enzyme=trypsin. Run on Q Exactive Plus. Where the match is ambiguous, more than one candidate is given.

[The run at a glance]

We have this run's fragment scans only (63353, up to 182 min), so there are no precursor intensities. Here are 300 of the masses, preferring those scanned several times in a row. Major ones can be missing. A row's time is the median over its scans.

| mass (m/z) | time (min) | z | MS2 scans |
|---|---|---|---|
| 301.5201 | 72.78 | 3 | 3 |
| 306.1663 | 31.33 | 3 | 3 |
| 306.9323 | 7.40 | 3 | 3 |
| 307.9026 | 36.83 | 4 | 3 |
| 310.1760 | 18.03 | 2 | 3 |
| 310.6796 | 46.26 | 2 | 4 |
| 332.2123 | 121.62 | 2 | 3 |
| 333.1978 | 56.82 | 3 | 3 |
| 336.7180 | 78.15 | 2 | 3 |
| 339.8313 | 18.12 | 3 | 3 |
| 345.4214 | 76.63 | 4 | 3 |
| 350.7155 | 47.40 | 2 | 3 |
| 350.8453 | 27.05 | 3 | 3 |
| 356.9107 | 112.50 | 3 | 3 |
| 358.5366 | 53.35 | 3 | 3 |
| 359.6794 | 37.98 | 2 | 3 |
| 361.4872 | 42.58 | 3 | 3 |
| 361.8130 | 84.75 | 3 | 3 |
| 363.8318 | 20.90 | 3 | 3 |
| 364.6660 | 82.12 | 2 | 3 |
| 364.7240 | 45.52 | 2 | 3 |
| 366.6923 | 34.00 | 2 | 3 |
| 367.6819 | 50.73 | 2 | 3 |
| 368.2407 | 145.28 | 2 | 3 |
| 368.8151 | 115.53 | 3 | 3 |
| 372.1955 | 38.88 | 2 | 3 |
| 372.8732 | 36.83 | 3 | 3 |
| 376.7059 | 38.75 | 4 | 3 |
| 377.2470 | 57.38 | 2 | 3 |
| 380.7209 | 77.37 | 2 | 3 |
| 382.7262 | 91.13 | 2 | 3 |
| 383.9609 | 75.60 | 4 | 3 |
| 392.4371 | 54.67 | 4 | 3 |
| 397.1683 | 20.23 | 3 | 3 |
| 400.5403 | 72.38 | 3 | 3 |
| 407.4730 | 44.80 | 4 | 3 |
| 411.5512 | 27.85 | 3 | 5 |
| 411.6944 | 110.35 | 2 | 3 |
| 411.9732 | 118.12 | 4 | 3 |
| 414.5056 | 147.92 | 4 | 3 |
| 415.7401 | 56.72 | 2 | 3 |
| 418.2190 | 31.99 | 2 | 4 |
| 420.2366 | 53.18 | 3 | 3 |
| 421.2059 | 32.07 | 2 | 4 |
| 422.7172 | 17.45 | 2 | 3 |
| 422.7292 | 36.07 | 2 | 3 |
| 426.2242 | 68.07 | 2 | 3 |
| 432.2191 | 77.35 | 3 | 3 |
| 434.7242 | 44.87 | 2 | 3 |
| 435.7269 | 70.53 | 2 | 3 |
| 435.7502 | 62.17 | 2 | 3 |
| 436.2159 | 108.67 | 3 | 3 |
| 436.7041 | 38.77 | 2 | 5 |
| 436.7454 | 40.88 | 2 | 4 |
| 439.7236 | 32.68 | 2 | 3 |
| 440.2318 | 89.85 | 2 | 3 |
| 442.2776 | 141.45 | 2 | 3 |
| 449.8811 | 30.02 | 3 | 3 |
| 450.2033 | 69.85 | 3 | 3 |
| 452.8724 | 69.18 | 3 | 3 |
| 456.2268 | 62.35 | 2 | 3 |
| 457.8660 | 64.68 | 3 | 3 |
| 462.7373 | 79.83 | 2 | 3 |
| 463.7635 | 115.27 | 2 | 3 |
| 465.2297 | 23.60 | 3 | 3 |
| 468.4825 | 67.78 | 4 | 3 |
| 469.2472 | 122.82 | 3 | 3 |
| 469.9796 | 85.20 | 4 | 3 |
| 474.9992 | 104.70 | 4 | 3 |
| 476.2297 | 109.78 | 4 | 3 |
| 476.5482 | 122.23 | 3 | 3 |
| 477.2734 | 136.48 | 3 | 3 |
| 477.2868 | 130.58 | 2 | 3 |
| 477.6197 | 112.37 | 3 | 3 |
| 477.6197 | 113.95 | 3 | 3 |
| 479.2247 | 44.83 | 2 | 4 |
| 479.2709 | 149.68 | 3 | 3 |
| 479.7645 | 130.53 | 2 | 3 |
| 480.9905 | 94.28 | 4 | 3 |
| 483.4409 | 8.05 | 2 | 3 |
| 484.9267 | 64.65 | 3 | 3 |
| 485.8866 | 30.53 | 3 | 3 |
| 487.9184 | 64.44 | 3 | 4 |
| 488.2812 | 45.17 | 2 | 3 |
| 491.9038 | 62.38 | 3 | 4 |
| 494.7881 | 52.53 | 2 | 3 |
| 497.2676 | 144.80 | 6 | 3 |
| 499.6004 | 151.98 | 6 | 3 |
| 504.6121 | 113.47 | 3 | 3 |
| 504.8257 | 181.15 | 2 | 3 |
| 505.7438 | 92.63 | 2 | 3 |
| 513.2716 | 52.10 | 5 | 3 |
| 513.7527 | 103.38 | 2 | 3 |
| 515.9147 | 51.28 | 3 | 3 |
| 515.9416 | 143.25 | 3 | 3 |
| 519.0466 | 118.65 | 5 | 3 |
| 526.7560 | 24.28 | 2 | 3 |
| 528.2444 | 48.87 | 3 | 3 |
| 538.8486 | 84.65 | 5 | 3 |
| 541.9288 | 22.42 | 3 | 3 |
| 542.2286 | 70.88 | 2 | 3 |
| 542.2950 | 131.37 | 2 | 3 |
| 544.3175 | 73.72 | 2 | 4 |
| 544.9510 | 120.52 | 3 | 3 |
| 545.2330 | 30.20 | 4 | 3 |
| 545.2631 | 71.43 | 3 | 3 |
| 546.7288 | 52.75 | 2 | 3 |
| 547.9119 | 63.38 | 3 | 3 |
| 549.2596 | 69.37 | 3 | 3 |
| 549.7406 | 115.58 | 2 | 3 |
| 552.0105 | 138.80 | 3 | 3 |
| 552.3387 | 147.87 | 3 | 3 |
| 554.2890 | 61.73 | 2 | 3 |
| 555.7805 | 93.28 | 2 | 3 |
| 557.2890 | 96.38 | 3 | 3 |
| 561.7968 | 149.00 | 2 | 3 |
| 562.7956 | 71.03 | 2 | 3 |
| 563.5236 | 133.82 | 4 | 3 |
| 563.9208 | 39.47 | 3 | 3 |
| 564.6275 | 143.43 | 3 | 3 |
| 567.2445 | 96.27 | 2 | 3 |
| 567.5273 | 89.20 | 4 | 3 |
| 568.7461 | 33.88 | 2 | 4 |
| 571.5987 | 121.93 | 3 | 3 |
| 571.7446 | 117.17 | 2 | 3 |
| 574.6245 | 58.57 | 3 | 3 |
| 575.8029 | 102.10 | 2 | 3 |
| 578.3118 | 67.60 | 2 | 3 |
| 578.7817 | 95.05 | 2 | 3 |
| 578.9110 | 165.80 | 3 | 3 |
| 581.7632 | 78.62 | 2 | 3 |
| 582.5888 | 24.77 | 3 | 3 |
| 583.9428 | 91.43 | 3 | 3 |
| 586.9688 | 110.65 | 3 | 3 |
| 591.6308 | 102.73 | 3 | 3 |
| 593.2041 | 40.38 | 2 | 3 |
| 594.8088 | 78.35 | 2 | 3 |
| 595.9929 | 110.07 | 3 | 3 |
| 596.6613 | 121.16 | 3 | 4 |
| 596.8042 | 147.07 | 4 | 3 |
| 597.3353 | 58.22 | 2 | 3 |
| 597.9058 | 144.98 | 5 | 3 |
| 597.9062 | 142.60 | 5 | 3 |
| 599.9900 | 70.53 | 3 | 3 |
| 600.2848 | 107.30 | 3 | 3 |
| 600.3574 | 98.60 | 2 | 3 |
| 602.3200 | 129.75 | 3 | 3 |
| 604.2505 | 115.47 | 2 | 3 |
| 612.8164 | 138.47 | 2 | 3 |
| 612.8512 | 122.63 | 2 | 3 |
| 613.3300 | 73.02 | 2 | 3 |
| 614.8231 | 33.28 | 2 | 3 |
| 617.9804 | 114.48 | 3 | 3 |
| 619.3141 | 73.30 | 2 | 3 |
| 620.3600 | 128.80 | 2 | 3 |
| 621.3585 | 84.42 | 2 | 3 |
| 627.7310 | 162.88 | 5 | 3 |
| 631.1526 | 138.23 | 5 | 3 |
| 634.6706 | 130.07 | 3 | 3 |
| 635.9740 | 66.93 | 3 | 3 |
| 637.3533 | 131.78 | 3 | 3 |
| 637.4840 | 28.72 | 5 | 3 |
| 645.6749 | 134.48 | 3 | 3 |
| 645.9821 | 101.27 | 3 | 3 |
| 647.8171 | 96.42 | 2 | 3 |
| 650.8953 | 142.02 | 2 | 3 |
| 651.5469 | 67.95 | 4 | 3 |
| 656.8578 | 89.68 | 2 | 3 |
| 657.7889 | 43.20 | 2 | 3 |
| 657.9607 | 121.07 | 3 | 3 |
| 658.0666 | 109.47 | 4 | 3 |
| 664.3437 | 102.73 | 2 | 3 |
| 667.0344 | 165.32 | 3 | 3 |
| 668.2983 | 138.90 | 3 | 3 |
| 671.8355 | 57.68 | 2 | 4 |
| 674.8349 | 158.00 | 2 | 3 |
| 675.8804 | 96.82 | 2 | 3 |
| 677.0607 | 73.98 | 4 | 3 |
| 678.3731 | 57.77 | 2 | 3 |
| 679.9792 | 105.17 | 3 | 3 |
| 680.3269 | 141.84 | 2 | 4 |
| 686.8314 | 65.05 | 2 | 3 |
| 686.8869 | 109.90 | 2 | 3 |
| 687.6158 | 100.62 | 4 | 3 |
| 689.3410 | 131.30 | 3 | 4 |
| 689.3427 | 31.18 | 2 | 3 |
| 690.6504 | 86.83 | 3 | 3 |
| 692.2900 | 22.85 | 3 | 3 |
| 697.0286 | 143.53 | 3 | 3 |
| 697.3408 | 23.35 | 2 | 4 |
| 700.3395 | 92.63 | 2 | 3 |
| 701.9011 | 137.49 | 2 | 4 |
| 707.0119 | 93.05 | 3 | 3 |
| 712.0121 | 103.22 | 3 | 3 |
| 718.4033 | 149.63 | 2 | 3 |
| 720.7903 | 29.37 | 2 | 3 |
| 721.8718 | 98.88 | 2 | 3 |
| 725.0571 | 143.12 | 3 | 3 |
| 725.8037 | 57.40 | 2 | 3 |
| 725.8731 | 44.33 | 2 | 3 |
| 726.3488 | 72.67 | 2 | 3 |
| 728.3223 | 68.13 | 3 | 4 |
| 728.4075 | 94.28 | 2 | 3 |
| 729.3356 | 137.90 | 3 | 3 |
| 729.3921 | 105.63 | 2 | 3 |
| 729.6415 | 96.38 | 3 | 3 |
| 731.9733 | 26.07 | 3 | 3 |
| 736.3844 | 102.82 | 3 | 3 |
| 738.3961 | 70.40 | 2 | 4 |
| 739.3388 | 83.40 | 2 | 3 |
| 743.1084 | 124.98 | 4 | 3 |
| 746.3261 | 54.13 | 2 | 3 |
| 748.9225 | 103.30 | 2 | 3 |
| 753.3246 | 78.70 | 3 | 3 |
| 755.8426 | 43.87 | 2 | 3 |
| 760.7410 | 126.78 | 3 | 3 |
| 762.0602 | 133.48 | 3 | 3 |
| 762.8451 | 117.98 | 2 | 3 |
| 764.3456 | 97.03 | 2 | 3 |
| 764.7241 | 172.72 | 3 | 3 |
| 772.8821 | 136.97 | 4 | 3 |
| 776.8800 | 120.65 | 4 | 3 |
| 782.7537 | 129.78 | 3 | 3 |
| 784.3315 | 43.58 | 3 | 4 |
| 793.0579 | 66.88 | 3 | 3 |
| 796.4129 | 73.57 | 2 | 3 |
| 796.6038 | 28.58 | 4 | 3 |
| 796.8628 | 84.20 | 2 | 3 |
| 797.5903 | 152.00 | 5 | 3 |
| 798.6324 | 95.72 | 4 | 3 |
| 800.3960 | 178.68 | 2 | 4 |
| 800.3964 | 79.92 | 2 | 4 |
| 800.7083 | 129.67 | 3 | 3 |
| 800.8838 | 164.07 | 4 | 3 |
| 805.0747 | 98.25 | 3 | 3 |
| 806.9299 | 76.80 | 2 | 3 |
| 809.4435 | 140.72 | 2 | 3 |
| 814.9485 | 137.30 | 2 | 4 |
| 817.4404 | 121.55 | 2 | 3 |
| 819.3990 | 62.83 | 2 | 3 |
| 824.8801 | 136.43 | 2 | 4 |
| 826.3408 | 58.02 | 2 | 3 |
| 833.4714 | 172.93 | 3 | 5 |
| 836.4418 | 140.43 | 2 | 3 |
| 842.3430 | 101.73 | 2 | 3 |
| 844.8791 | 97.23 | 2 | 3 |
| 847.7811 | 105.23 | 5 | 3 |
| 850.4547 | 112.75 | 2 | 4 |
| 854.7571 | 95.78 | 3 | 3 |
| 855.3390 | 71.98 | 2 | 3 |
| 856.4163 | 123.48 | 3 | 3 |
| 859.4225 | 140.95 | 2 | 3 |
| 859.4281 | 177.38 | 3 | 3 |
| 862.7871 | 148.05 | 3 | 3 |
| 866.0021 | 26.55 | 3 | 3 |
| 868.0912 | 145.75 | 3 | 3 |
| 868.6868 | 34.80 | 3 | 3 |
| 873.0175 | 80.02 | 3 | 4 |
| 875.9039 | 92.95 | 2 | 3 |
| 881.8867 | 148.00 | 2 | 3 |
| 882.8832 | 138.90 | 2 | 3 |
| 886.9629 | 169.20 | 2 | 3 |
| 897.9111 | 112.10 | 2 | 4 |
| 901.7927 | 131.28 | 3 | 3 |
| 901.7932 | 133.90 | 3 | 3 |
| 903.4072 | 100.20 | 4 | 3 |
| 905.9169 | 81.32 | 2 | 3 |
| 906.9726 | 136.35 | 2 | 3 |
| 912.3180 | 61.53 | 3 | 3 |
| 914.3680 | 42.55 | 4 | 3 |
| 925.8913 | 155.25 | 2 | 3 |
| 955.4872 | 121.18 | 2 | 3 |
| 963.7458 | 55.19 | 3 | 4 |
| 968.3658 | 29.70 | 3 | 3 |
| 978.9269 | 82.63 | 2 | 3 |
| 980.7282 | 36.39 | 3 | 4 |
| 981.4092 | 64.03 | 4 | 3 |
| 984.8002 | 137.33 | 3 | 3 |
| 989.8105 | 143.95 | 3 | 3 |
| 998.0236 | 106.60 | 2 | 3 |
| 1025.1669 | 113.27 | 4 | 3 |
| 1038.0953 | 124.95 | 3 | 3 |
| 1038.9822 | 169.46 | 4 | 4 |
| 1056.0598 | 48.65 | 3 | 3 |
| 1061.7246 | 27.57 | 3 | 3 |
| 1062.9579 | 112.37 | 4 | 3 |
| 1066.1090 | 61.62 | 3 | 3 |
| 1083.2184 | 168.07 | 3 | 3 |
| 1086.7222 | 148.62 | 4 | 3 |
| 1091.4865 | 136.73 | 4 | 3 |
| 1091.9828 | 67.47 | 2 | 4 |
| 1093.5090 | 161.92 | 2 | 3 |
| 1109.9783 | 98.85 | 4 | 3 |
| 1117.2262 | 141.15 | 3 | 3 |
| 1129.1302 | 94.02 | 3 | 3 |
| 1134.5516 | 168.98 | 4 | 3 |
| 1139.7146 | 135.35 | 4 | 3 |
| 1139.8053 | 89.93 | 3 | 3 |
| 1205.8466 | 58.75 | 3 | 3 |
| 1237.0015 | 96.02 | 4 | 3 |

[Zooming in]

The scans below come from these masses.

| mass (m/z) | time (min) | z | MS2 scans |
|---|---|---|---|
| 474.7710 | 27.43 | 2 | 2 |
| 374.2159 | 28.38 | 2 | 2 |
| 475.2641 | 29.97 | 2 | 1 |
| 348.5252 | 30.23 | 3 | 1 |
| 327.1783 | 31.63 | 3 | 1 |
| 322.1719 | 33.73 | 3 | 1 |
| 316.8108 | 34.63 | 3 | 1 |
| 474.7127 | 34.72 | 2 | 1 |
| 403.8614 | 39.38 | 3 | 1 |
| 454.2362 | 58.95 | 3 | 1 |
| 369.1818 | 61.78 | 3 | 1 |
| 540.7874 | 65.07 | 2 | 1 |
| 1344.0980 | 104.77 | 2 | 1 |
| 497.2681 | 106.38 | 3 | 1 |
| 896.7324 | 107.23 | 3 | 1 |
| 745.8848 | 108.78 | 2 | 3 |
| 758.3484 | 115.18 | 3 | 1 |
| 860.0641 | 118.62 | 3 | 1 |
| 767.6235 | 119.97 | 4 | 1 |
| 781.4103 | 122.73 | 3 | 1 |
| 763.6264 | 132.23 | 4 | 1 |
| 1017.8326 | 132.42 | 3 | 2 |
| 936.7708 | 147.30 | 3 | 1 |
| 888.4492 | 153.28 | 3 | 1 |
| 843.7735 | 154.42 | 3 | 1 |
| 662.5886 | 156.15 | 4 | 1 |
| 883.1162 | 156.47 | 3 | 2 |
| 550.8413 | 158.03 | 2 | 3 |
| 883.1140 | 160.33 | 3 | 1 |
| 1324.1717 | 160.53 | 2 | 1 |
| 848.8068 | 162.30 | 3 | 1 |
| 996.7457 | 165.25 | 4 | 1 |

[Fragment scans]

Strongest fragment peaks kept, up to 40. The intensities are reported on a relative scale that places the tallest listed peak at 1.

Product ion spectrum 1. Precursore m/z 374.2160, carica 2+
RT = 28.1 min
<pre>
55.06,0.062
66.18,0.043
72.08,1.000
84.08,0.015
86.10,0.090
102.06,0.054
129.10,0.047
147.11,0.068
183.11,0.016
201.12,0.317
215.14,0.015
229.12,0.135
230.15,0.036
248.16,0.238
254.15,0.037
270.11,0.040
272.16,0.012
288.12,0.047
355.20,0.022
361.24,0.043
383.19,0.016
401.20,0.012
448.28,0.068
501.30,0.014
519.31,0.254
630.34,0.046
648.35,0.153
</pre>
Explained peaks:
* 72.08 = immonium V
* 201.12 = a2
* 519.31 = y5
* 248.16 = y2
* 648.35 = y6
* 229.12 = b2
* 86.10 = immonium L/I
* 448.28 = y4
* 147.11 = y1
* 102.06 = immonium E
* 288.12 = int(EAS)
* 129.10 = y1-H2O
* 630.34 = y6-H2O
* 361.24 = y3
* 270.11 = int(EAS-H2O)
* 230.15 = y2-H2O
* 84.08 = immonium K-NH3
* 215.14 = int(IT)
* 501.30 = y5-H2O
* 401.20 = int(EASI)
* 272.16 = a3
Likeliest peptide: VEASITK [99%]

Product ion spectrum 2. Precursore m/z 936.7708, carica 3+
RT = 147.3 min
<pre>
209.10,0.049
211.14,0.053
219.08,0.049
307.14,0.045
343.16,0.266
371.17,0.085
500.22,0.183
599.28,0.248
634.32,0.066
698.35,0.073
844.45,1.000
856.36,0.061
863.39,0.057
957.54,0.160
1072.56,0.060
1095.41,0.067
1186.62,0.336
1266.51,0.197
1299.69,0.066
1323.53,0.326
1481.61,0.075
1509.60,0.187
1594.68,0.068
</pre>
Explained peaks:
* 844.45 = y7
* 1186.62 = y10
* 1323.53 = b12
* 343.16 = int(IND)
* 599.28 = int(PLC[Carbamidomethyl]EV)
* 1266.51 = b11
* 1509.60 = b13
* 500.22 = int(PLC[Carbamidomethyl]E)
* 957.54 = y8
* 371.17 = int(PLC[Carbamidomethyl])
* 1481.61 = a13
* 698.35 = int(PLC[Carbamidomethyl]EVV)
* 634.32 = y5
* 1299.69 = y11
* 1072.56 = y9
* 863.39 = b7
* 211.14 = int(IP)
Likeliest peptide: GEIDYREC[Carbamidomethyl]GADGWINDIPLC[Carbamidomethyl]EVVK [90%]

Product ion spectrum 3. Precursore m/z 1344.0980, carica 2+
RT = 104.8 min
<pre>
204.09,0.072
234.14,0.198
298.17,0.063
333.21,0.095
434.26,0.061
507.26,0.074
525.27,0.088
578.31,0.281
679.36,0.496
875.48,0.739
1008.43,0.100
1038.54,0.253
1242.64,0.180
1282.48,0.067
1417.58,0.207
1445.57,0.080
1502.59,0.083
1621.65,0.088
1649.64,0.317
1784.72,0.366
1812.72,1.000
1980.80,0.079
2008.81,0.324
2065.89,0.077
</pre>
Explained peaks:
* 1812.72 = b14
* 875.48 = y9
* 679.36 = y7
* 1784.72 = a14
* 2008.81 = b16
* 1649.64 = b13
* 578.31 = y6
* 1038.54 = y10
* 234.14 = y2
* 1242.64 = y12
* 1008.43 = b8
* 333.21 = y3
* 1621.65 = a13
* 1502.59 = b12
* 1445.57 = b11
* 507.26 = int(FYPV)
* 1282.48 = b10
* 298.17 = int(PVT)
* 434.26 = y4
Likeliest peptide: SDDEIRYEC[Carbamidomethyl]NYGFYPVTGSTVSK [99%]

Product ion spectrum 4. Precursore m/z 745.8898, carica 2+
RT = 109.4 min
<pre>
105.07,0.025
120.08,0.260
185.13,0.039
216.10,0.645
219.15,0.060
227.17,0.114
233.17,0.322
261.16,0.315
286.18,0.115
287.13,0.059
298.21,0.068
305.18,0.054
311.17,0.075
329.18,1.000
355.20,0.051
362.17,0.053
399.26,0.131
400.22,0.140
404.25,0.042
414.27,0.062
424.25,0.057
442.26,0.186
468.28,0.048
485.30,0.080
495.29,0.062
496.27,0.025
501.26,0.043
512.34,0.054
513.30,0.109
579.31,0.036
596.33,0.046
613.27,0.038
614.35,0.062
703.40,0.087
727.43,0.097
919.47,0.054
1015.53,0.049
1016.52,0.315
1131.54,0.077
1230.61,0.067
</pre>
Explained peaks:
* 233.17 = a2
* 261.16 = b2
* 1016.52 = y10
* 120.08 = immonium F
* 703.40 = y7
* 1131.54 = y11
* 1230.61 = y12
* 919.47 = y9
* 305.18 = y3
* 362.17 = int(FVD)
* 404.25 = y4
Likeliest peptide: LFVDPSQ[Deamidated]GLEVTGK [95%]

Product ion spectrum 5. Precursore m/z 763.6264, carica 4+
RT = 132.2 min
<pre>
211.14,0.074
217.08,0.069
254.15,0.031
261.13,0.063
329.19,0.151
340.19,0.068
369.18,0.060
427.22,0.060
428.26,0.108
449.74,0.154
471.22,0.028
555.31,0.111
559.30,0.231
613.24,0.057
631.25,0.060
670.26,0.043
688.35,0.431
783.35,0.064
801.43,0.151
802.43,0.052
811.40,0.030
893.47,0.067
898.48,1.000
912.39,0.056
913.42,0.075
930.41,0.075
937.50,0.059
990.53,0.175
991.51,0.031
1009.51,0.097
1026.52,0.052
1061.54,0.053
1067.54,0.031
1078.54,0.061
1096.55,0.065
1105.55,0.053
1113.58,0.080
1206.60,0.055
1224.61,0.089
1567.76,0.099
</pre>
Explained peaks:
* 898.48 = y8
* 688.35 = y6
* 559.30 = y5
* 449.74 = y8++
* 801.43 = y7
* 329.19 = y3
* 555.31 = int(PTIDK)
* 428.26 = y4
* 1567.76 = y14
* 1009.51 = y9-NH3
* 1113.58 = y10
* 930.41 = b9
* 211.14 = int(PL)
* 217.08 = int(TD)
* 340.19 = int(LEP)
* 1096.55 = y10-NH3
* 783.35 = b8-H2O
* 369.18 = b4-H2O
* 427.22 = int(PTID)
* 631.25 = b6
* 613.24 = b6-H2O
* 912.39 = b9-H2O
* 1061.54 = y19++
* 1026.52 = y9
* 670.26 = b7-H2O
* 254.15 = b3-H2O
Likeliest peptide: GLTDEDGLEPTIDKPLEDSQPLEMVGPR [90%]

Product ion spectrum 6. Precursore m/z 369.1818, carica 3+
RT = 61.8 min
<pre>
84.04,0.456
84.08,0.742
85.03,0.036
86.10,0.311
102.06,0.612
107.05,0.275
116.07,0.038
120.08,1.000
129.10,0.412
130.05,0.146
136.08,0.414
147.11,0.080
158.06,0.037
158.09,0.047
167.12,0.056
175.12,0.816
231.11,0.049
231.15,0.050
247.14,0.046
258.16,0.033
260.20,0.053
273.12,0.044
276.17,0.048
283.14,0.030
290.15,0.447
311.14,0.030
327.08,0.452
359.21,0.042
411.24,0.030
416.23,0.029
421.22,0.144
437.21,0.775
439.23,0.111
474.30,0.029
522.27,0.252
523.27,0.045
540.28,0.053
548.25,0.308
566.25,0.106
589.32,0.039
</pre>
Explained peaks:
* 120.08 = immonium F
* 175.12 = y1
* 437.21 = y3
* 84.08 = immonium K-NH3
* 102.06 = immonium E
* 84.04 = immonium E-H2O
* 290.15 = y2
* 136.08 = immonium Y
* 548.25 = y4-H2O
* 522.27 = b4-H2O
* 421.22 = b3-H2O
* 439.23 = b3
* 566.25 = y4
* 540.28 = b4
* 276.17 = b2
* 158.09 = y1-NH3
* 273.12 = y2-NH3
* 258.16 = b2-H2O
* 311.14 = int(FY)
* 411.24 = a3
* 283.14 = int(FY-CO)
Likeliest peptide: KFYTEFDR [99%]

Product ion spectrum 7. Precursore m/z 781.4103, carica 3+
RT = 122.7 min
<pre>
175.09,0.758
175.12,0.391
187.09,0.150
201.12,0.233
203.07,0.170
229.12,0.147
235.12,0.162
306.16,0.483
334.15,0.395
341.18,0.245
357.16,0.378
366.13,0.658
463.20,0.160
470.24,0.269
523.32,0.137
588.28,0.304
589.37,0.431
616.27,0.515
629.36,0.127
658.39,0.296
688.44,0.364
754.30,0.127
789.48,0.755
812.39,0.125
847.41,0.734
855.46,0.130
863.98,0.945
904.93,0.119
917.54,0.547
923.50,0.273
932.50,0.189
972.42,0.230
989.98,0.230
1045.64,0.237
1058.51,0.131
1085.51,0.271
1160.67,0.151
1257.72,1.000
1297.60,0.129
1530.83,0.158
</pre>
Explained peaks:
* 1257.72 = y11
* 863.98 = y15++
* 789.48 = y7
* 366.13 = b3
* 917.54 = y8
* 616.27 = b5
* 589.37 = y5
* 175.12 = y1
* 357.16 = int(PVC[Carbamidomethyl])
* 688.44 = y6
* 588.28 = a5
* 923.50 = y16-H2O++
* 1085.51 = b9
* 470.24 = int(PVC[Carbamidomethyl]L)
* 341.18 = int(PDK)
* 1045.64 = y9
* 201.12 = int(TV)
* 972.42 = b8
* 932.50 = y16++
* 203.07 = b2
* 235.12 = int(HP)
* 1530.83 = y13
* 1160.67 = y10
* 523.32 = y9++
* 855.46 = y15-NH3++
* 1297.60 = b11
* 629.36 = y11++
* 812.39 = b7
Likeliest peptide: SDYIHPVC[Carbamidomethyl]LPDKQTVTSLLR [99%]

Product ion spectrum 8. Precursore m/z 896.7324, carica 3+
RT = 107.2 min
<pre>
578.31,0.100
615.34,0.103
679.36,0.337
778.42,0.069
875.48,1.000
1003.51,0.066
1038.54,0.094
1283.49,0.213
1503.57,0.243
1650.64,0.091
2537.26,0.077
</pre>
Relative to scan 3, this peptide measures about 0.99 Da heavier. The peaks in common include that scan's y6, y7, y9 and y10. Shifted by that mass: that scan's b10 to 1283.49, b12 to 1503.57, b13 to 1650.64.
Explained peaks:
* 875.48 = y9
* 679.36 = y7
* 1503.57 = b12
* 1283.49 = b10
* 578.31 = y6
* 1038.54 = y10
* 1650.64 = b13
* 778.42 = y8
Likeliest peptide: SDDEIRYEC[Carbamidomethyl]N[Deamidated]YGFYPVTGSTVSK [80%]; something else [20%]

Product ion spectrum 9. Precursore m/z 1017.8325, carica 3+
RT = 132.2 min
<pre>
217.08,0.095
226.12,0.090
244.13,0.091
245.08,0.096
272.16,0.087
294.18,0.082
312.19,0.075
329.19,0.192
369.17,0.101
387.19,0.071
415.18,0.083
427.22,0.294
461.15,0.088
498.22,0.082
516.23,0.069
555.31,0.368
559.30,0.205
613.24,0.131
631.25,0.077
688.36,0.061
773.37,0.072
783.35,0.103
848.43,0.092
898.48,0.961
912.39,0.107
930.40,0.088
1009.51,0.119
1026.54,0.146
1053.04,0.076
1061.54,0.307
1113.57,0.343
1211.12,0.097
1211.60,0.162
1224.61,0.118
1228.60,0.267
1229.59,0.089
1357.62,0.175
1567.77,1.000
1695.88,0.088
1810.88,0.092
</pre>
The same neutral mass as scan 5, in a different charge state and at about the same time. Recurring here: that scan's b9, y3, y5, y8, y9, y10, y14 and y19++.
Explained peaks:
* 1567.77 = y14
* 898.48 = y8
* 555.31 = int(PTIDK)
* 1113.57 = y10
* 1061.54 = y19++
* 427.22 = int(PTID)
* 1228.60 = y11
* 559.30 = y5
* 329.19 = y3
* 1357.62 = y12
* 1026.54 = y9
* 613.24 = b6-H2O
* 1009.51 = y9-NH3
* 912.39 = b9-H2O
* 783.35 = b8-H2O
* 369.17 = b4-H2O
* 1211.12 = y22++
* 245.08 = int(DE)
* 217.08 = int(TD)
* 1810.88 = y16
* 848.43 = y15++
* 244.13 = int(DK)
* 226.12 = int(QP)
* 1695.88 = y15
* 930.40 = b9
* 461.15 = int(TDED)
* 272.16 = b3
* 415.18 = int(EDGL)
* 498.22 = b5-H2O
* 294.18 = int(PTI-H2O)
* 631.25 = b6
* 1053.04 = y19-NH3++
* 312.19 = int(PTI)
* 387.19 = b4
* 516.23 = b5
Likeliest peptide: GLTDEDGLEPTIDKPLEDSQPLEMVGPR [99%]

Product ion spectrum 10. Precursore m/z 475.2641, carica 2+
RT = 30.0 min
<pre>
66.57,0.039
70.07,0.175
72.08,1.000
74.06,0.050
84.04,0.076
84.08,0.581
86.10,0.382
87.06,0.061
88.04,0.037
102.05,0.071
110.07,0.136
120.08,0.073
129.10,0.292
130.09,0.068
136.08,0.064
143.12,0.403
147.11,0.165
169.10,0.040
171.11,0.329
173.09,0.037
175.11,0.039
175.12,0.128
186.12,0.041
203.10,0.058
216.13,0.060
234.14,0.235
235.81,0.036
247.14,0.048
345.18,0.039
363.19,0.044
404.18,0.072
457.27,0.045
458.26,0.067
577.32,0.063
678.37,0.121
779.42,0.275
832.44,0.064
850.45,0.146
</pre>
Explained peaks:
* 72.08 = immonium V
* 84.08 = immonium K-NH3
* 143.12 = a2
* 86.10 = immonium L/I
* 171.11 = b2
* 129.10 = y1-H2O
* 779.42 = y7
* 234.14 = y2
* 147.11 = y1
* 850.45 = y8
* 678.37 = y6
* 130.09 = y1-NH3
* 458.26 = y4-H2O
* 832.44 = y8-H2O
* 577.32 = y5
* 216.13 = y2-H2O
* 203.10 = int(TT)
* 74.06 = immonium T
* 363.19 = y3
* 345.18 = y3-H2O
* 173.09 = int(AT)
Likeliest peptide: VATTTIQ[Deamidated]SK [99%]

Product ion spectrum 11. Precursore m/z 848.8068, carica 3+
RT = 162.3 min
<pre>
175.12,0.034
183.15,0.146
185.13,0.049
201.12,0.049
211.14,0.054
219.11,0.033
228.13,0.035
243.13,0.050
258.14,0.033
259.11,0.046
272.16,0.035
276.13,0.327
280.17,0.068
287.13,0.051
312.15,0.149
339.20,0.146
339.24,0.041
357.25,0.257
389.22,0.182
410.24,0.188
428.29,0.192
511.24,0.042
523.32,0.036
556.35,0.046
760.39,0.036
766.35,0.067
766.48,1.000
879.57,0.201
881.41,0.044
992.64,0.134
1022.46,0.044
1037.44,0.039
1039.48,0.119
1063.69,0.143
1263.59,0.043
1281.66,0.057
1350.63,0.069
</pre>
Explained peaks:
* 766.48 = y7
* 276.13 = b2
* 357.25 = y3
* 879.57 = y8
* 428.29 = y4
* 410.24 = int(PLQA)
* 389.22 = b3
* 339.20 = int(PLQ)
* 183.15 = int(IP-CO)
* 1063.69 = y10
* 992.64 = y9
* 1039.48 = b9
* 1350.63 = b12-H2O
* 211.14 = int(IP)
* 287.13 = int(QSA)
* 243.13 = int(LE)
* 201.12 = int(SL)
* 185.13 = int(AL)
* 556.35 = y5
* 259.11 = b2-NH3
* 881.41 = b7
* 1022.46 = b9-NH3
* 1263.59 = b11-H2O
* 339.24 = y3-H2O
* 272.16 = int(SAL)
Likeliest peptide: FQIYSNQSALESLALIPLQAPLK [99%]

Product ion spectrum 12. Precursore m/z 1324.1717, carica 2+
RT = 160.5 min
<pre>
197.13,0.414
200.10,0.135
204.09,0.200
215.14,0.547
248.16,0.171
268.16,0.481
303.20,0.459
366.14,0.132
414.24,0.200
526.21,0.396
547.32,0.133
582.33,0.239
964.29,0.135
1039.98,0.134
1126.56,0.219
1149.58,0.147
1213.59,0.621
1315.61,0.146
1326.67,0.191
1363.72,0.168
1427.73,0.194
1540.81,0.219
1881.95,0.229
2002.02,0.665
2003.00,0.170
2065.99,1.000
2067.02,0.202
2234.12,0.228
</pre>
Explained peaks:
* 2065.99 = y18
* 2002.02 = y18-CH4SO
* 1213.59 = y10
* 215.14 = b2
* 268.16 = b3-H2O
* 197.13 = b2-H2O
* 526.21 = int(PSPED)
* 582.33 = b6
* 1881.95 = y16
* 2234.12 = y20
* 1540.81 = y13
* 1126.56 = y9
* 414.24 = b4
* 1427.73 = y12
* 1326.67 = y11
* 248.16 = y2
* 200.10 = int(AQ)
* 547.32 = y4
Likeliest peptide: LTAQPAPSPEDLTLSMSTIM[Oxidation]WLTK [75%]; LTAQPAPSPEDLTLSM[Oxidation]STIMWLTK [15%]

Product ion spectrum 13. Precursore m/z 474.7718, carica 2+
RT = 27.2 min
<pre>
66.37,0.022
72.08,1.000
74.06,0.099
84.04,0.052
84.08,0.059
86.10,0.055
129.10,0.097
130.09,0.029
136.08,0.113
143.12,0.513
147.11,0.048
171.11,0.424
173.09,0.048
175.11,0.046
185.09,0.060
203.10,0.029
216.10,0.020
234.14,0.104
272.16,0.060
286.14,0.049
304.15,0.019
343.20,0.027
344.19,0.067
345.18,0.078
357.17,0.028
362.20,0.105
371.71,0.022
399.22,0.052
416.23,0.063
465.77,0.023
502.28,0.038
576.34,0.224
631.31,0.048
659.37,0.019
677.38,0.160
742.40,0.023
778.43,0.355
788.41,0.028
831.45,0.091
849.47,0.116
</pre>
Compared with scan 10, the neutral mass is about 0.98 Da lighter. The peaks in common include scan 10's b2, y1 and y2. Shifted by that mass: that scan's y3 to 362.20, y5 to 576.34, y6 to 677.38, y7 to 778.43, y8 to 849.47.
Explained peaks:
* 72.08 = immonium V
* 143.12 = a2
* 171.11 = b2
* 778.43 = y7
* 576.34 = y5
* 677.38 = y6
* 849.47 = y8
* 362.20 = y3
* 234.14 = y2
* 74.06 = immonium T
* 129.10 = y1-H2O
* 831.45 = y8-H2O
* 345.18 = y3-NH3
* 344.19 = y3-H2O
* 416.23 = y8-H2O++
* 185.09 = int(TT-H2O)
* 272.16 = b3
* 84.08 = immonium K-NH3
* 86.10 = immonium L/I
* 84.04 = immonium Q-NH3
* 286.14 = int(TTT-H2O)
* 147.11 = y1
* 173.09 = int(AT)
* 175.11 = int(TT-CO)
* 130.09 = y1-NH3
* 203.10 = int(TT)
* 343.20 = int(TIQ)
* 465.77 = precursor-H2O++
* 216.10 = int(QS)
* 304.15 = int(TTT)
* 659.37 = y6-H2O
Likeliest peptide: VATTTIQSK [99%]

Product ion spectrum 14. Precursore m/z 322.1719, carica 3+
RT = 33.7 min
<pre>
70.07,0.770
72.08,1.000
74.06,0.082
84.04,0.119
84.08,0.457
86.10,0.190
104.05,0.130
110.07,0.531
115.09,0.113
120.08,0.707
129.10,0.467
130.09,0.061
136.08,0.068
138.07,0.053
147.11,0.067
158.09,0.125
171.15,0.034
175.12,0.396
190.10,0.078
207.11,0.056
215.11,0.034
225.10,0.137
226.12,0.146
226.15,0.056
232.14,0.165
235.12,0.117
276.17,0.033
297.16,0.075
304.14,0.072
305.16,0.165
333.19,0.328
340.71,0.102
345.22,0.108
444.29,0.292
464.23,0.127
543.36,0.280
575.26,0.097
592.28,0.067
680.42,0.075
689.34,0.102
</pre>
Explained peaks:
* 70.07 = immonium P
* 120.08 = immonium F
* 84.08 = immonium K-NH3
* 175.12 = y1
* 333.19 = y3
* 232.14 = y2
* 104.05 = immonium M
* 464.23 = y4
* 158.09 = y1-NH3
* 84.04 = immonium Q-NH3
* 345.22 = a3
* 689.34 = y6
* 575.26 = y5-NH3
* 74.06 = immonium T
* 592.28 = y5
* 215.11 = y2-NH3
* 276.17 = b2
Likeliest peptide: FKPQMTGR [98%]

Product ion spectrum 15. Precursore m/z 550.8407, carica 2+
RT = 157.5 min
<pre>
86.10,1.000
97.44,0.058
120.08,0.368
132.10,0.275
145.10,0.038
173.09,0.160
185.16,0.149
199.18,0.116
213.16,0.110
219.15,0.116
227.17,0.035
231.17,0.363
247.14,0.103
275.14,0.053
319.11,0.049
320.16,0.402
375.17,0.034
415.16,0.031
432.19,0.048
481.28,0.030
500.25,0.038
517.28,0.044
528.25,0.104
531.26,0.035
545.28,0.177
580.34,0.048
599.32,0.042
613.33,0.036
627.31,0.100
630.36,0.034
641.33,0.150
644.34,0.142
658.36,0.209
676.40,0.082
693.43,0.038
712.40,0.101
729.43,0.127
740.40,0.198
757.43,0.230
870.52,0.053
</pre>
Explained peaks:
* 86.10 = immonium L/I
* 231.17 = y2
* 132.10 = y1
* 757.43 = b7
* 658.36 = b6
* 740.40 = b7-NH3
* 545.28 = b5
* 641.33 = b6-NH3
* 729.43 = a7
* 199.18 = a2
* 213.16 = y2-H2O
* 528.25 = b5-NH3
* 870.52 = b8
* 319.11 = int(GNM[Oxidation])
* 432.19 = int(LGNM[Oxidation])
* 517.28 = a5
* 693.43 = b7-CH4SO
* 227.17 = b2
* 375.17 = int(NM[Oxidation]I)
* 481.28 = b5-CH4SO
Likeliest peptide: LLGNM[Oxidation]IVIVL [99%]

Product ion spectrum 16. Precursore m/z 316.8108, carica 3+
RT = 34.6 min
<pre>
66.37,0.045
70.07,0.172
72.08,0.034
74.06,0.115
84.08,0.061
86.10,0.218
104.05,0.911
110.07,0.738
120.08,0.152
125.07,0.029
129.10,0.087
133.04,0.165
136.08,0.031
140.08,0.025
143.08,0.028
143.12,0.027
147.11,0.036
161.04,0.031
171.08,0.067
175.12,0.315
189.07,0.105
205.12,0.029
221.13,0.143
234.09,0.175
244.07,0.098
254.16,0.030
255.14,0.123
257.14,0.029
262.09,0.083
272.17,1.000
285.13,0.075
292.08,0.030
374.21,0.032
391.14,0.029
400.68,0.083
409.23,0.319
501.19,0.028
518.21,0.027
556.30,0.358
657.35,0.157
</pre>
Explained peaks:
* 272.17 = y2
* 104.05 = immonium M
* 110.07 = immonium H
* 556.30 = y4
* 409.23 = y3
* 175.12 = y1
* 234.09 = int(C[Carbamidomethyl]T-CO)
* 70.07 = immonium P
* 133.04 = immonium C(cam)
* 657.35 = y5
* 120.08 = immonium F
* 255.14 = y2-NH3
* 74.06 = immonium T
* 244.07 = int(C[Carbamidomethyl]T-H2O)
* 262.09 = int(C[Carbamidomethyl]T)
* 400.68 = y6-NH3++
* 285.13 = int(FH)
* 292.08 = b2
* 254.16 = y2-H2O
* 257.14 = int(FH-CO)
* 205.12 = y3++
Likeliest peptide: MC[Carbamidomethyl]TFHPR [99%]

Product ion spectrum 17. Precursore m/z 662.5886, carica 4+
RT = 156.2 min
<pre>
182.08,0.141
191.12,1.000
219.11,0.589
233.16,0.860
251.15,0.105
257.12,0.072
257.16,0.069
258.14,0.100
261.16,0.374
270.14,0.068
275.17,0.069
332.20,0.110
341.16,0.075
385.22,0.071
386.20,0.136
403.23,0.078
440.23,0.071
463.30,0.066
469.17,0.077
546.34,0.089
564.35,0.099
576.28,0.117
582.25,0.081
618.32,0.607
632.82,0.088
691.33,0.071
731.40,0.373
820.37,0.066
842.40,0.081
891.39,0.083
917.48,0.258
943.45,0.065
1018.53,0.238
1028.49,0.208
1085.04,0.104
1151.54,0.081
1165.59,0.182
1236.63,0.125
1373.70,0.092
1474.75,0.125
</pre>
Explained peaks:
* 191.12 = a2
* 233.16 = int(FI-CO)
* 618.32 = y5
* 219.11 = b2
* 261.16 = int(FI)
* 731.40 = y6
* 917.48 = y7
* 1018.53 = y8
* 1028.49 = y17++
* 1165.59 = y9
* 386.20 = y3-NH3
* 1474.75 = y12
* 1236.63 = y10
* 332.20 = b3
* 251.15 = int(HI)
* 1085.04 = y18++
* 258.14 = y2-NH3
* 1373.70 = y11
* 403.23 = y3
* 469.17 = int(DESH)
* 257.12 = int(QQ)
* 385.22 = y3-H2O
* 275.17 = y2
* 257.16 = y2-H2O
Likeliest peptide: AFIFIDESHITHAFTWLSQQQK [99%]

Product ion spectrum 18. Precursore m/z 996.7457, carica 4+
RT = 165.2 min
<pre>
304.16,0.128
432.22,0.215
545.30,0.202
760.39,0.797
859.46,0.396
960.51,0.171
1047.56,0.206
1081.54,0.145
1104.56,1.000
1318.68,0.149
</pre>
Explained peaks:
* 1104.56 = y10
* 760.39 = y6
* 859.46 = y7
* 432.22 = y3
* 1047.56 = y9
* 545.30 = y4
* 960.51 = y8
* 304.16 = y2
Likeliest peptide: YVSQFESSSLGQQLNLNLLENWDTLGSTVSQLQER [90%]

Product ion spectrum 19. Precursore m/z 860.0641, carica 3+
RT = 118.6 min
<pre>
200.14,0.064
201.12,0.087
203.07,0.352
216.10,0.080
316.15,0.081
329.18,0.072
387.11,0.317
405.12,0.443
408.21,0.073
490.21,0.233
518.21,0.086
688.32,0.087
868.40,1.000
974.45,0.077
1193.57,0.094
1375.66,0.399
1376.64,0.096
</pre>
Explained peaks:
* 868.40 = y8
* 405.12 = b4
* 203.07 = b2
* 387.11 = b4-H2O
* 490.21 = a5
* 688.32 = y13++
* 518.21 = b5
* 216.10 = int(TN)
* 974.45 = y18++
* 408.21 = y4
* 329.18 = int(LTN)
Likeliest peptide: SDSDILTNIEDPSSHVPEFSSSSK [90%]

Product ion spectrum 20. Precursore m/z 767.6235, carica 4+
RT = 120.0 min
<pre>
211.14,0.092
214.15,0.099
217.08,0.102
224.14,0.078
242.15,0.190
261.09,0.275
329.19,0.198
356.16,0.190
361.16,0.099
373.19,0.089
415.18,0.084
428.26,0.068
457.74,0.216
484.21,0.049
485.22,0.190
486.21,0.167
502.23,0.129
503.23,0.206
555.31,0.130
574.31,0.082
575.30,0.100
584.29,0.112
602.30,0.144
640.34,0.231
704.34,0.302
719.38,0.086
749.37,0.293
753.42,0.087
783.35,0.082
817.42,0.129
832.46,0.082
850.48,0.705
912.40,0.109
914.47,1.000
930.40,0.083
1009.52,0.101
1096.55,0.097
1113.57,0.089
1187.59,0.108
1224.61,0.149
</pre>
Against scan 5, this peptide measures about 15.99 Da heavier. Recurring here: that scan's b9, y3 and y4. Moved by the same mass, divided by the ion's charge: scan 5's y5 to 575.30, y6 to 704.34, y7 to 817.42, y8 to 914.47, y8++ to 457.74.
Explained peaks:
* 914.47 = y8
* 850.48 = y8-CH4SO
* 704.34 = y6
* 640.34 = y6-CH4SO
* 457.74 = y8++
* 329.19 = y3
* 555.31 = int(PTIDK)
* 817.42 = y7
* 912.40 = b9-H2O
* 575.30 = y5
* 753.42 = y7-CH4SO
* 415.18 = int(EDGL)
* 930.40 = b9
* 783.35 = b8-H2O
* 428.26 = y4
Likeliest peptide: GLTDEDGLEPTIDKPLEDSQPLEM[Oxidation]VGPR [90%]

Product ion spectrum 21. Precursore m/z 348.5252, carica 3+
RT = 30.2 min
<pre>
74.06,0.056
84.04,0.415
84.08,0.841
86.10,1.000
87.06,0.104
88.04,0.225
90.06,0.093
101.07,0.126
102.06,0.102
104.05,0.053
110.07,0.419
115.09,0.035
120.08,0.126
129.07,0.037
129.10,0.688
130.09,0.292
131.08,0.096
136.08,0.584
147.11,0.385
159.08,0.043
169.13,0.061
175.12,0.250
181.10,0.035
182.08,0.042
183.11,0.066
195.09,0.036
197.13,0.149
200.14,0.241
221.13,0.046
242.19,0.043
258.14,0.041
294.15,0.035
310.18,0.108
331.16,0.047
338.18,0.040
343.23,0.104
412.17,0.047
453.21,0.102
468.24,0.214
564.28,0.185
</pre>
Explained peaks:
* 86.10 = immonium L/I
* 84.08 = immonium K-NH3
* 129.10 = y1-H2O
* 110.07 = immonium H
* 147.11 = y1
* 130.09 = y1-NH3
* 564.28 = y5
* 310.18 = b6-NH3++
* 87.06 = immonium N
* 343.23 = b3
* 131.08 = y2++
* 74.06 = y1++
* 104.05 = immonium M
* 242.19 = b2
Likeliest peptide: KLTHGVM[Oxidation]NK [50%]; something else [50%]

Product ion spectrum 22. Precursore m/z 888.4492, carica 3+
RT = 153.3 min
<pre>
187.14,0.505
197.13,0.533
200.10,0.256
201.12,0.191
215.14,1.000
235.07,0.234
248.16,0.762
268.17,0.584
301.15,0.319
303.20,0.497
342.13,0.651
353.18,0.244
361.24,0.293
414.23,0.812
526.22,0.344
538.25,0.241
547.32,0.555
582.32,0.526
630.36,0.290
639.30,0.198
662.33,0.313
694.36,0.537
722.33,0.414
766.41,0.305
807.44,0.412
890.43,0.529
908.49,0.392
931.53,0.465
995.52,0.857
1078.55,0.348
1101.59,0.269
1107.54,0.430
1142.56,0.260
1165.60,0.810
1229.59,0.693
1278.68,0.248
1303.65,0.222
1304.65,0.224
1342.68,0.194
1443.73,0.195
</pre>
Explained peaks:
* 215.14 = b2
* 995.52 = y8
* 414.23 = b4
* 1165.60 = y10-CH4SO
* 248.16 = y2
* 1229.59 = y10
* 342.13 = int(PED)
* 268.17 = b3-H2O
* 547.32 = y4
* 694.36 = y5
* 197.13 = b2-H2O
* 582.32 = b6
* 187.14 = a2
* 931.53 = y8-CH4SO
* 1107.54 = b11
* 807.44 = y6
* 908.49 = y7
* 1078.55 = y9-CH4SO
* 526.22 = int(PSPED)
* 301.15 = int(TAQ)
* 766.41 = b8
* 361.24 = y3
* 630.36 = y5-CH4SO
* 1142.56 = y9
* 200.10 = int(AQ)
* 1278.68 = y11-CH4SO
* 353.18 = int(PAPS)
* 235.07 = int(SM[Oxidation])
* 1304.65 = b13-H2O iso1
* 1303.65 = b13-H2O
* 639.30 = int(PSPEDL)
* 1443.73 = y12
* 1342.68 = y11
* 201.12 = int(LS)
Likeliest peptide: LTAQPAPSPEDLTLSM[Oxidation]STIM[Oxidation]WLTK [99%]

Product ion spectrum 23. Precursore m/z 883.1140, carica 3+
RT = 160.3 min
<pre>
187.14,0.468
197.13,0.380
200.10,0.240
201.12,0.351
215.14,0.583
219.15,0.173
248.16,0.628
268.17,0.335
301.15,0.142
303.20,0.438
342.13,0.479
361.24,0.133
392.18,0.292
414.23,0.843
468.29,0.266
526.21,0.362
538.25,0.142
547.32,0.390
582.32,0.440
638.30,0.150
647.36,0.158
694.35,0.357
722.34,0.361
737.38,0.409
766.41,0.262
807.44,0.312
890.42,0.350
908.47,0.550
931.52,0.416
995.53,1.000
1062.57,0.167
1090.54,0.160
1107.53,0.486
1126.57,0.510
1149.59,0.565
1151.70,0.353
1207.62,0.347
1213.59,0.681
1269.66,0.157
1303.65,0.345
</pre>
Against scan 22, this peptide measures about 16.01 Da lighter. Shared peaks include scan 22's b8, b11, y2, y3, y4, y5, y6 and y8. Shifted by that mass: that scan's y9 to 1126.57, y10 to 1213.59.
Explained peaks:
* 995.53 = y8
* 414.23 = b4
* 1213.59 = y10
* 248.16 = y2
* 215.14 = b2
* 1149.59 = y10-CH4SO
* 1126.57 = y9
* 1107.53 = b11
* 342.13 = int(PED)
* 187.14 = a2
* 582.32 = b6
* 931.52 = y8-CH4SO
* 547.32 = y4
* 197.13 = b2-H2O
* 526.21 = int(PSPED)
* 694.35 = y5
* 201.12 = int(LS)
* 1303.65 = b13-H2O
* 268.17 = b3-H2O
* 807.44 = y6
* 766.41 = b8
* 200.10 = int(AQ)
* 301.15 = int(TAQ)
* 361.24 = y3
Likeliest peptide: LTAQPAPSPEDLTLSMSTIM[Oxidation]WLTK [99%]

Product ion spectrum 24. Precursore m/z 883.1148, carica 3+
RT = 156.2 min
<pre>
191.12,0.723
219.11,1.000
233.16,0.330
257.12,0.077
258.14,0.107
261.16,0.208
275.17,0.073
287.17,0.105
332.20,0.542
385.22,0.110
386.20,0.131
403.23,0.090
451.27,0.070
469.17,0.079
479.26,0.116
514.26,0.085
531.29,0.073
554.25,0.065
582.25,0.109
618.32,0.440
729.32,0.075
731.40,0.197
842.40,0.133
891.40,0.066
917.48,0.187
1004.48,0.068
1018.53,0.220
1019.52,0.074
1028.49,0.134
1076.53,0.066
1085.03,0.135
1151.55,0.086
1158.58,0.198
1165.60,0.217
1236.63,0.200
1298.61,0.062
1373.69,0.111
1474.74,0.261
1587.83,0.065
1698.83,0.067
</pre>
Same neutral mass as scan 17, at another charge and at about the same time. Shared peaks include scan 17's y7, y8, y9, y10, y11, y12, y17++ and y18++.
Explained peaks:
* 219.11 = b2
* 191.12 = a2
* 332.20 = b3
* 618.32 = y5
* 233.16 = int(FI-CO)
* 1474.74 = y12
* 1018.53 = y8
* 1165.60 = y9
* 261.16 = int(FI)
* 1236.63 = y10
* 1158.58 = y19++
* 731.40 = y6
* 917.48 = y7
* 1085.03 = y18++
* 1028.49 = y17++
* 386.20 = y3-NH3
* 479.26 = b4
* 1373.69 = y11
* 385.22 = y3-H2O
* 258.14 = y2-NH3
* 403.23 = y3
* 514.26 = y4-NH3
* 469.17 = int(DESH)
* 257.12 = int(QQ)
* 531.29 = y4
* 275.17 = y2
* 451.27 = a4
* 1076.53 = y18-NH3++
* 1587.83 = y13
Likeliest peptide: AFIFIDESHITHAFTWLSQQQK [99%]

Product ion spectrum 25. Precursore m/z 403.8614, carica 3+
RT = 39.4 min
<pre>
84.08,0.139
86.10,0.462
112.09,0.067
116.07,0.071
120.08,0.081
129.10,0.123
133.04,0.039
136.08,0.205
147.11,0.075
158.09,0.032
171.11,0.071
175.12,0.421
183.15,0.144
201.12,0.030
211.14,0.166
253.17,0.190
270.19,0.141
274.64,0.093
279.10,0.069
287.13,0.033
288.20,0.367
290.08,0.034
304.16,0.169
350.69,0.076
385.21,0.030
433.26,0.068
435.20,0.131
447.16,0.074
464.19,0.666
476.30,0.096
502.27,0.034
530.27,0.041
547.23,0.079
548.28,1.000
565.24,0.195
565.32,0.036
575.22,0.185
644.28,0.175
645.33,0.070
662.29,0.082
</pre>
Explained peaks:
* 548.28 = b4
* 464.19 = y3
* 86.10 = immonium L/I
* 175.12 = y1
* 136.08 = immonium Y
* 565.24 = y4
* 253.17 = b2-NH3
* 644.28 = y5-H2O
* 304.16 = y2
* 270.19 = b2
* 435.20 = int(RYD)
* 274.64 = b4++
* 662.29 = y5
* 547.23 = y4-H2O
* 447.16 = y3-NH3
* 645.33 = b5
* 279.10 = int(YD)
* 433.26 = b3
* 112.09 = immonium R-NH3
* 530.27 = b4-H2O
* 133.04 = immonium C(cam)
* 290.08 = int(C[Carbamidomethyl]E)
* 287.13 = y2-NH3
* 158.09 = y1-NH3
Likeliest peptide: LRYDPTC[Carbamidomethyl]ER [99%]

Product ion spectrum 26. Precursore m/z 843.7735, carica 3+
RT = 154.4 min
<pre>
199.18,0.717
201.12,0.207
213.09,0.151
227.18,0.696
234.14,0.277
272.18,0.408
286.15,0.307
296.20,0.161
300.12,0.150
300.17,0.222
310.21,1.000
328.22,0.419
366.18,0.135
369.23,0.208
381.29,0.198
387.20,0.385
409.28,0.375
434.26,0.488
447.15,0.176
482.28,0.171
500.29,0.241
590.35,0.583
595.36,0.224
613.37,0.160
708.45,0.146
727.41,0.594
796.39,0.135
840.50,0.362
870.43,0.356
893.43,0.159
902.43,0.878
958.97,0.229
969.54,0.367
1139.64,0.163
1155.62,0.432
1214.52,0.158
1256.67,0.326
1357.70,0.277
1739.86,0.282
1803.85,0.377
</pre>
Explained peaks:
* 310.21 = b3-H2O
* 902.43 = y16++
* 199.18 = a2
* 227.18 = b2
* 727.41 = y7
* 590.35 = y6
* 434.26 = y4
* 1155.62 = y10
* 328.22 = b3
* 272.18 = int(WL-CO)
* 387.20 = int(TVW)
* 1803.85 = y16
* 409.28 = b4-H2O
* 969.54 = y9
* 840.50 = y8
* 1256.67 = y11
* 286.15 = int(VW)
* 1739.86 = y16-CH4SO
* 234.14 = y2
* 1357.70 = y12
* 500.29 = int(LTVW)
* 958.97 = y17++
* 595.36 = b5-H2O
* 300.17 = int(WL)
* 201.12 = int(TV)
* 447.15 = int(PDSM[Oxidation])
* 613.37 = b5
* 893.43 = y16-H2O++
* 213.09 = int(PD)
* 300.12 = int(PDS)
* 708.45 = b6-H2O
* 796.39 = y14++
Likeliest peptide: LLTVWLPDSM[Oxidation]TTWEIHGVSLSK [99%]

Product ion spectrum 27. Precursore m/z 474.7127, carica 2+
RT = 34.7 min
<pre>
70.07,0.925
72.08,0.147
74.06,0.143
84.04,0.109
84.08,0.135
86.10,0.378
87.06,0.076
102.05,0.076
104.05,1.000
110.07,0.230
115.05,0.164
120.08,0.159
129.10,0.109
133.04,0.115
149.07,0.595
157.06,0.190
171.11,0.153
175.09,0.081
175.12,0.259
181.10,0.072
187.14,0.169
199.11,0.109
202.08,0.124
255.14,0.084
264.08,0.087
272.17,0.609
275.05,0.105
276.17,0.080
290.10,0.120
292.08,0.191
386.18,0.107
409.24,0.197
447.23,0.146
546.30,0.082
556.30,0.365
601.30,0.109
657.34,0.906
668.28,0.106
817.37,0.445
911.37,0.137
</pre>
The same neutral mass as scan 16, in a different charge state and at about the same time. Shared peaks include scan 16's b2, y1, y2, y3, y4 and y5.
Explained peaks:
* 104.05 = immonium M
* 70.07 = immonium P
* 657.34 = y5
* 272.17 = y2
* 817.37 = y6
* 556.30 = y4
* 175.12 = y1
* 110.07 = immonium H
* 409.24 = y3
* 292.08 = b2
* 120.08 = immonium F
* 74.06 = immonium T
* 133.04 = immonium C(cam)
* 386.18 = int(TFH)
* 264.08 = a2
* 255.14 = y2-NH3
Likeliest peptide: MC[Carbamidomethyl]TFHPR [99%]

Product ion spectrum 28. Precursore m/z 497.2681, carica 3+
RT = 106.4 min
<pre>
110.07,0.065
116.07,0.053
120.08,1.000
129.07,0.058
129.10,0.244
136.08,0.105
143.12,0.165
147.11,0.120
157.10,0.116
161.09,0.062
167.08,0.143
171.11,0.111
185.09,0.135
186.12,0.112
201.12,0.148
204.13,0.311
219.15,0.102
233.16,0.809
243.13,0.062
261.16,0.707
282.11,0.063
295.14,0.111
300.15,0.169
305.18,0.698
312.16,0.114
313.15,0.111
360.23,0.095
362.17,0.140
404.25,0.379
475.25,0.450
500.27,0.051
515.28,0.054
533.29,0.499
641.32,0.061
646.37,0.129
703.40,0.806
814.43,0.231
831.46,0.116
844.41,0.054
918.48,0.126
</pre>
Against scan 4, this peptide measures about 0.98 Da lighter. Recurring here: that scan's b2, y3, y4 and y7. Shifted by that mass: that scan's y9 to 918.48.
Explained peaks:
* 120.08 = immonium F
* 233.16 = a2
* 703.40 = y7
* 261.16 = b2
* 305.18 = y3
* 533.29 = y5
* 475.25 = b4
* 404.25 = y4
* 204.13 = y2
* 129.10 = y1-H2O
* 814.43 = y8-NH3
* 300.15 = int(GLE)
* 143.12 = int(GL-CO)
* 201.12 = int(VT)
* 167.08 = int(PS-H2O)
* 362.17 = int(FVD)
* 185.09 = int(PS)
* 646.37 = y6
* 918.48 = y9
* 147.11 = y1
* 157.10 = int(PS-CO)
* 831.46 = y8
* 312.16 = int(VDP)
* 186.12 = y2-H2O
* 295.14 = int(PSQ-H2O)
* 171.11 = int(GL)
* 313.15 = int(PSQ)
* 360.23 = b3
* 243.13 = int(LE)
* 844.41 = b8
* 515.28 = y5-H2O
Likeliest peptide: LFVDPSQGLEVTGK [99%]

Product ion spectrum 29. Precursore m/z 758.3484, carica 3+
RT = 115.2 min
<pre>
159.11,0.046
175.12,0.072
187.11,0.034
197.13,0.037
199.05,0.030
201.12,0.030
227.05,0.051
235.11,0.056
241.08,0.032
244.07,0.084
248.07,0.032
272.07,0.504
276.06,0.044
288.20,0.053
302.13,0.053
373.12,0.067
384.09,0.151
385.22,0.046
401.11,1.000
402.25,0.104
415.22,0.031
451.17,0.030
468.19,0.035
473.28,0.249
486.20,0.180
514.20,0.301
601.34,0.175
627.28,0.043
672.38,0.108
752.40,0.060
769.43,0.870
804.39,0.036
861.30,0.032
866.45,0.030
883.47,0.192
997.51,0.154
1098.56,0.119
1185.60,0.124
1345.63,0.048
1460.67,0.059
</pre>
Explained peaks: no assignments
Likeliest peptide: no reliable match

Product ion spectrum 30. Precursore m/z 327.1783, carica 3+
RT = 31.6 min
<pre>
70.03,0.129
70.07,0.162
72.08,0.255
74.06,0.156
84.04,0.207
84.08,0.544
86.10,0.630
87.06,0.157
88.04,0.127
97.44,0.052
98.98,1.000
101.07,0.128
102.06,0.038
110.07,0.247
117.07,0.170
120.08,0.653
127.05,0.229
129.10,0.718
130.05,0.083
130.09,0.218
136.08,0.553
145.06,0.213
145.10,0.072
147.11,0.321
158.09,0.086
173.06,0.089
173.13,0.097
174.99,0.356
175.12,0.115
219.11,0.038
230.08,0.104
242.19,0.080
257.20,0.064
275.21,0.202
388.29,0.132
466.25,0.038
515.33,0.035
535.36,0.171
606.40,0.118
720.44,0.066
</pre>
Explained peaks:
* 129.10 = y1-H2O
* 120.08 = immonium F
* 86.10 = immonium L/I
* 84.08 = immonium K-NH3
* 147.11 = y1
* 127.05 = b2-H2O
* 130.09 = y1-NH3
* 145.06 = b2
* 275.21 = y2
* 535.36 = y4
* 117.07 = a2
* 87.06 = immonium N
* 74.06 = y1++
* 388.29 = y3
* 88.04 = immonium D
* 606.40 = y5
* 720.44 = y6
* 257.20 = y2-H2O
Likeliest peptide: SGDNAFIKK [99%]

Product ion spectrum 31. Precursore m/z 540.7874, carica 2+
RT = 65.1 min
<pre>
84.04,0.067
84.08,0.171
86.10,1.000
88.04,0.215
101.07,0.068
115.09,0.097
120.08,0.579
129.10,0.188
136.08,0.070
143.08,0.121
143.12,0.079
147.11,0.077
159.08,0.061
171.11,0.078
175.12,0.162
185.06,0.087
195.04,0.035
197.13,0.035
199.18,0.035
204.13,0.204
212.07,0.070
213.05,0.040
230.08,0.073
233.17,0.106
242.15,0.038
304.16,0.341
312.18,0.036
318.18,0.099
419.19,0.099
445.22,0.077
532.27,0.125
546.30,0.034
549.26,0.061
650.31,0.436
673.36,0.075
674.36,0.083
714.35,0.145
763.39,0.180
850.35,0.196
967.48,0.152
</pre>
Explained peaks:
* 86.10 = immonium L/I
* 120.08 = immonium F
* 650.31 = y6
* 129.10 = y1-H2O
* 763.39 = y7
* 84.08 = immonium K-NH3
* 967.48 = y9
* 532.27 = precursor-NH3++
* 318.18 = b3
* 143.12 = a2
* 171.11 = b2
* 147.11 = y1
* 549.26 = y5
Likeliest peptide: LGFITNNSSK [90%]

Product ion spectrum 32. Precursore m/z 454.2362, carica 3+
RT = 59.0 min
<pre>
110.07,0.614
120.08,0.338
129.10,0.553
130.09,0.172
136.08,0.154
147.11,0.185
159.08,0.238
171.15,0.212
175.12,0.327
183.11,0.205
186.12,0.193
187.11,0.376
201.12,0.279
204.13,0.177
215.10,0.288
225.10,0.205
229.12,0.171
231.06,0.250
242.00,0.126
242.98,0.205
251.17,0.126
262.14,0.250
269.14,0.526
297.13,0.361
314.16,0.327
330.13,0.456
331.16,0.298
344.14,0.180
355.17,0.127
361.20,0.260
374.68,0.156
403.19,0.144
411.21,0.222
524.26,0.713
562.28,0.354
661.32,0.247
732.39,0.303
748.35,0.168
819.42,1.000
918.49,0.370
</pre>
Explained peaks:
* 819.42 = y8
* 129.10 = y1-H2O
* 330.13 = int(DDV)
* 918.49 = y9
* 562.28 = y5
* 732.39 = y7
* 201.12 = a2
* 262.14 = y2
* 147.11 = y1
* 344.14 = b3
* 130.09 = y1-NH3
* 229.12 = b2
Likeliest peptide: IDDVVSGIGKDDK [99%]

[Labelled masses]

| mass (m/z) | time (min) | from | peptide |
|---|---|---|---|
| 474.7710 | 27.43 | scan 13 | VATTTIQSK |
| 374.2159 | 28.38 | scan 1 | VEASITK |
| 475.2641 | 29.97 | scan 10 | VATTTIQ[Deamidated]SK |
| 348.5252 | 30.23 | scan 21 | KLTHGVM[Oxidation]NK (only a guess) |
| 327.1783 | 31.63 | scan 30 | SGDNAFIKK |
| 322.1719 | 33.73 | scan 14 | FKPQMTGR |
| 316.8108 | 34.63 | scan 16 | MC[Carbamidomethyl]TFHPR |
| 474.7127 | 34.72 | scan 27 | MC[Carbamidomethyl]TFHPR |
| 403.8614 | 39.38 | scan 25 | LRYDPTC[Carbamidomethyl]ER |
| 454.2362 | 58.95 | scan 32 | IDDVVSGIGKDDK |
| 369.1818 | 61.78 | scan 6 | KFYTEFDR |
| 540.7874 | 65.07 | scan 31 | LGFITNNSSK |
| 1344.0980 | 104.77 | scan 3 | SDDEIRYEC[Carbamidomethyl]NYGFYPVTGSTVSK |
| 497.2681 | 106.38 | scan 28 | LFVDPSQGLEVTGK |
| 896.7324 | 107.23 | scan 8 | SDDEIRYEC[Carbamidomethyl]N[Deamidated]YGFYPVTGSTVSK (uncertain) |
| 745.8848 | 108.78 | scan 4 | LFVDPSQ[Deamidated]GLEVTGK |
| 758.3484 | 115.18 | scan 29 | unlabelled |
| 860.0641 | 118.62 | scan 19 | SDSDILTNIEDPSSHVPEFSSSSK |
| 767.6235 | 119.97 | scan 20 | GLTDEDGLEPTIDKPLEDSQPLEM[Oxidation]VGPR |
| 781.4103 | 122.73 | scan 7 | SDYIHPVC[Carbamidomethyl]LPDKQTVTSLLR |
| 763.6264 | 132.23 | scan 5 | GLTDEDGLEPTIDKPLEDSQPLEMVGPR |
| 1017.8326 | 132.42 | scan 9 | GLTDEDGLEPTIDKPLEDSQPLEMVGPR |
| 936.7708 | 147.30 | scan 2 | GEIDYREC[Carbamidomethyl]GADGWINDIPLC[Carbamidomethyl]EVVK |
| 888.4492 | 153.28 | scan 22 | LTAQPAPSPEDLTLSM[Oxidation]STIM[Oxidation]WLTK |
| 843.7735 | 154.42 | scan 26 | LLTVWLPDSM[Oxidation]TTWEIHGVSLSK |
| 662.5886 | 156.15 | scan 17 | AFIFIDESHITHAFTWLSQQQK |
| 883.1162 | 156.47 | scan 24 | AFIFIDESHITHAFTWLSQQQK |
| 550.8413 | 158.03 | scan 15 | LLGNM[Oxidation]IVIVL |
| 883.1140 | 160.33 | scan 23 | LTAQPAPSPEDLTLSMSTIM[Oxidation]WLTK |
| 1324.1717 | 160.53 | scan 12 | LTAQPAPSPEDLTLSMSTIM[Oxidation]WLTK (site uncertain) |
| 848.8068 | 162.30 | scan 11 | FQIYSNQSALESLALIPLQAPLK |
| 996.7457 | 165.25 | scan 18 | YVSQFESSSLGQQLNLNLLENWDTLGSTVSQLQER |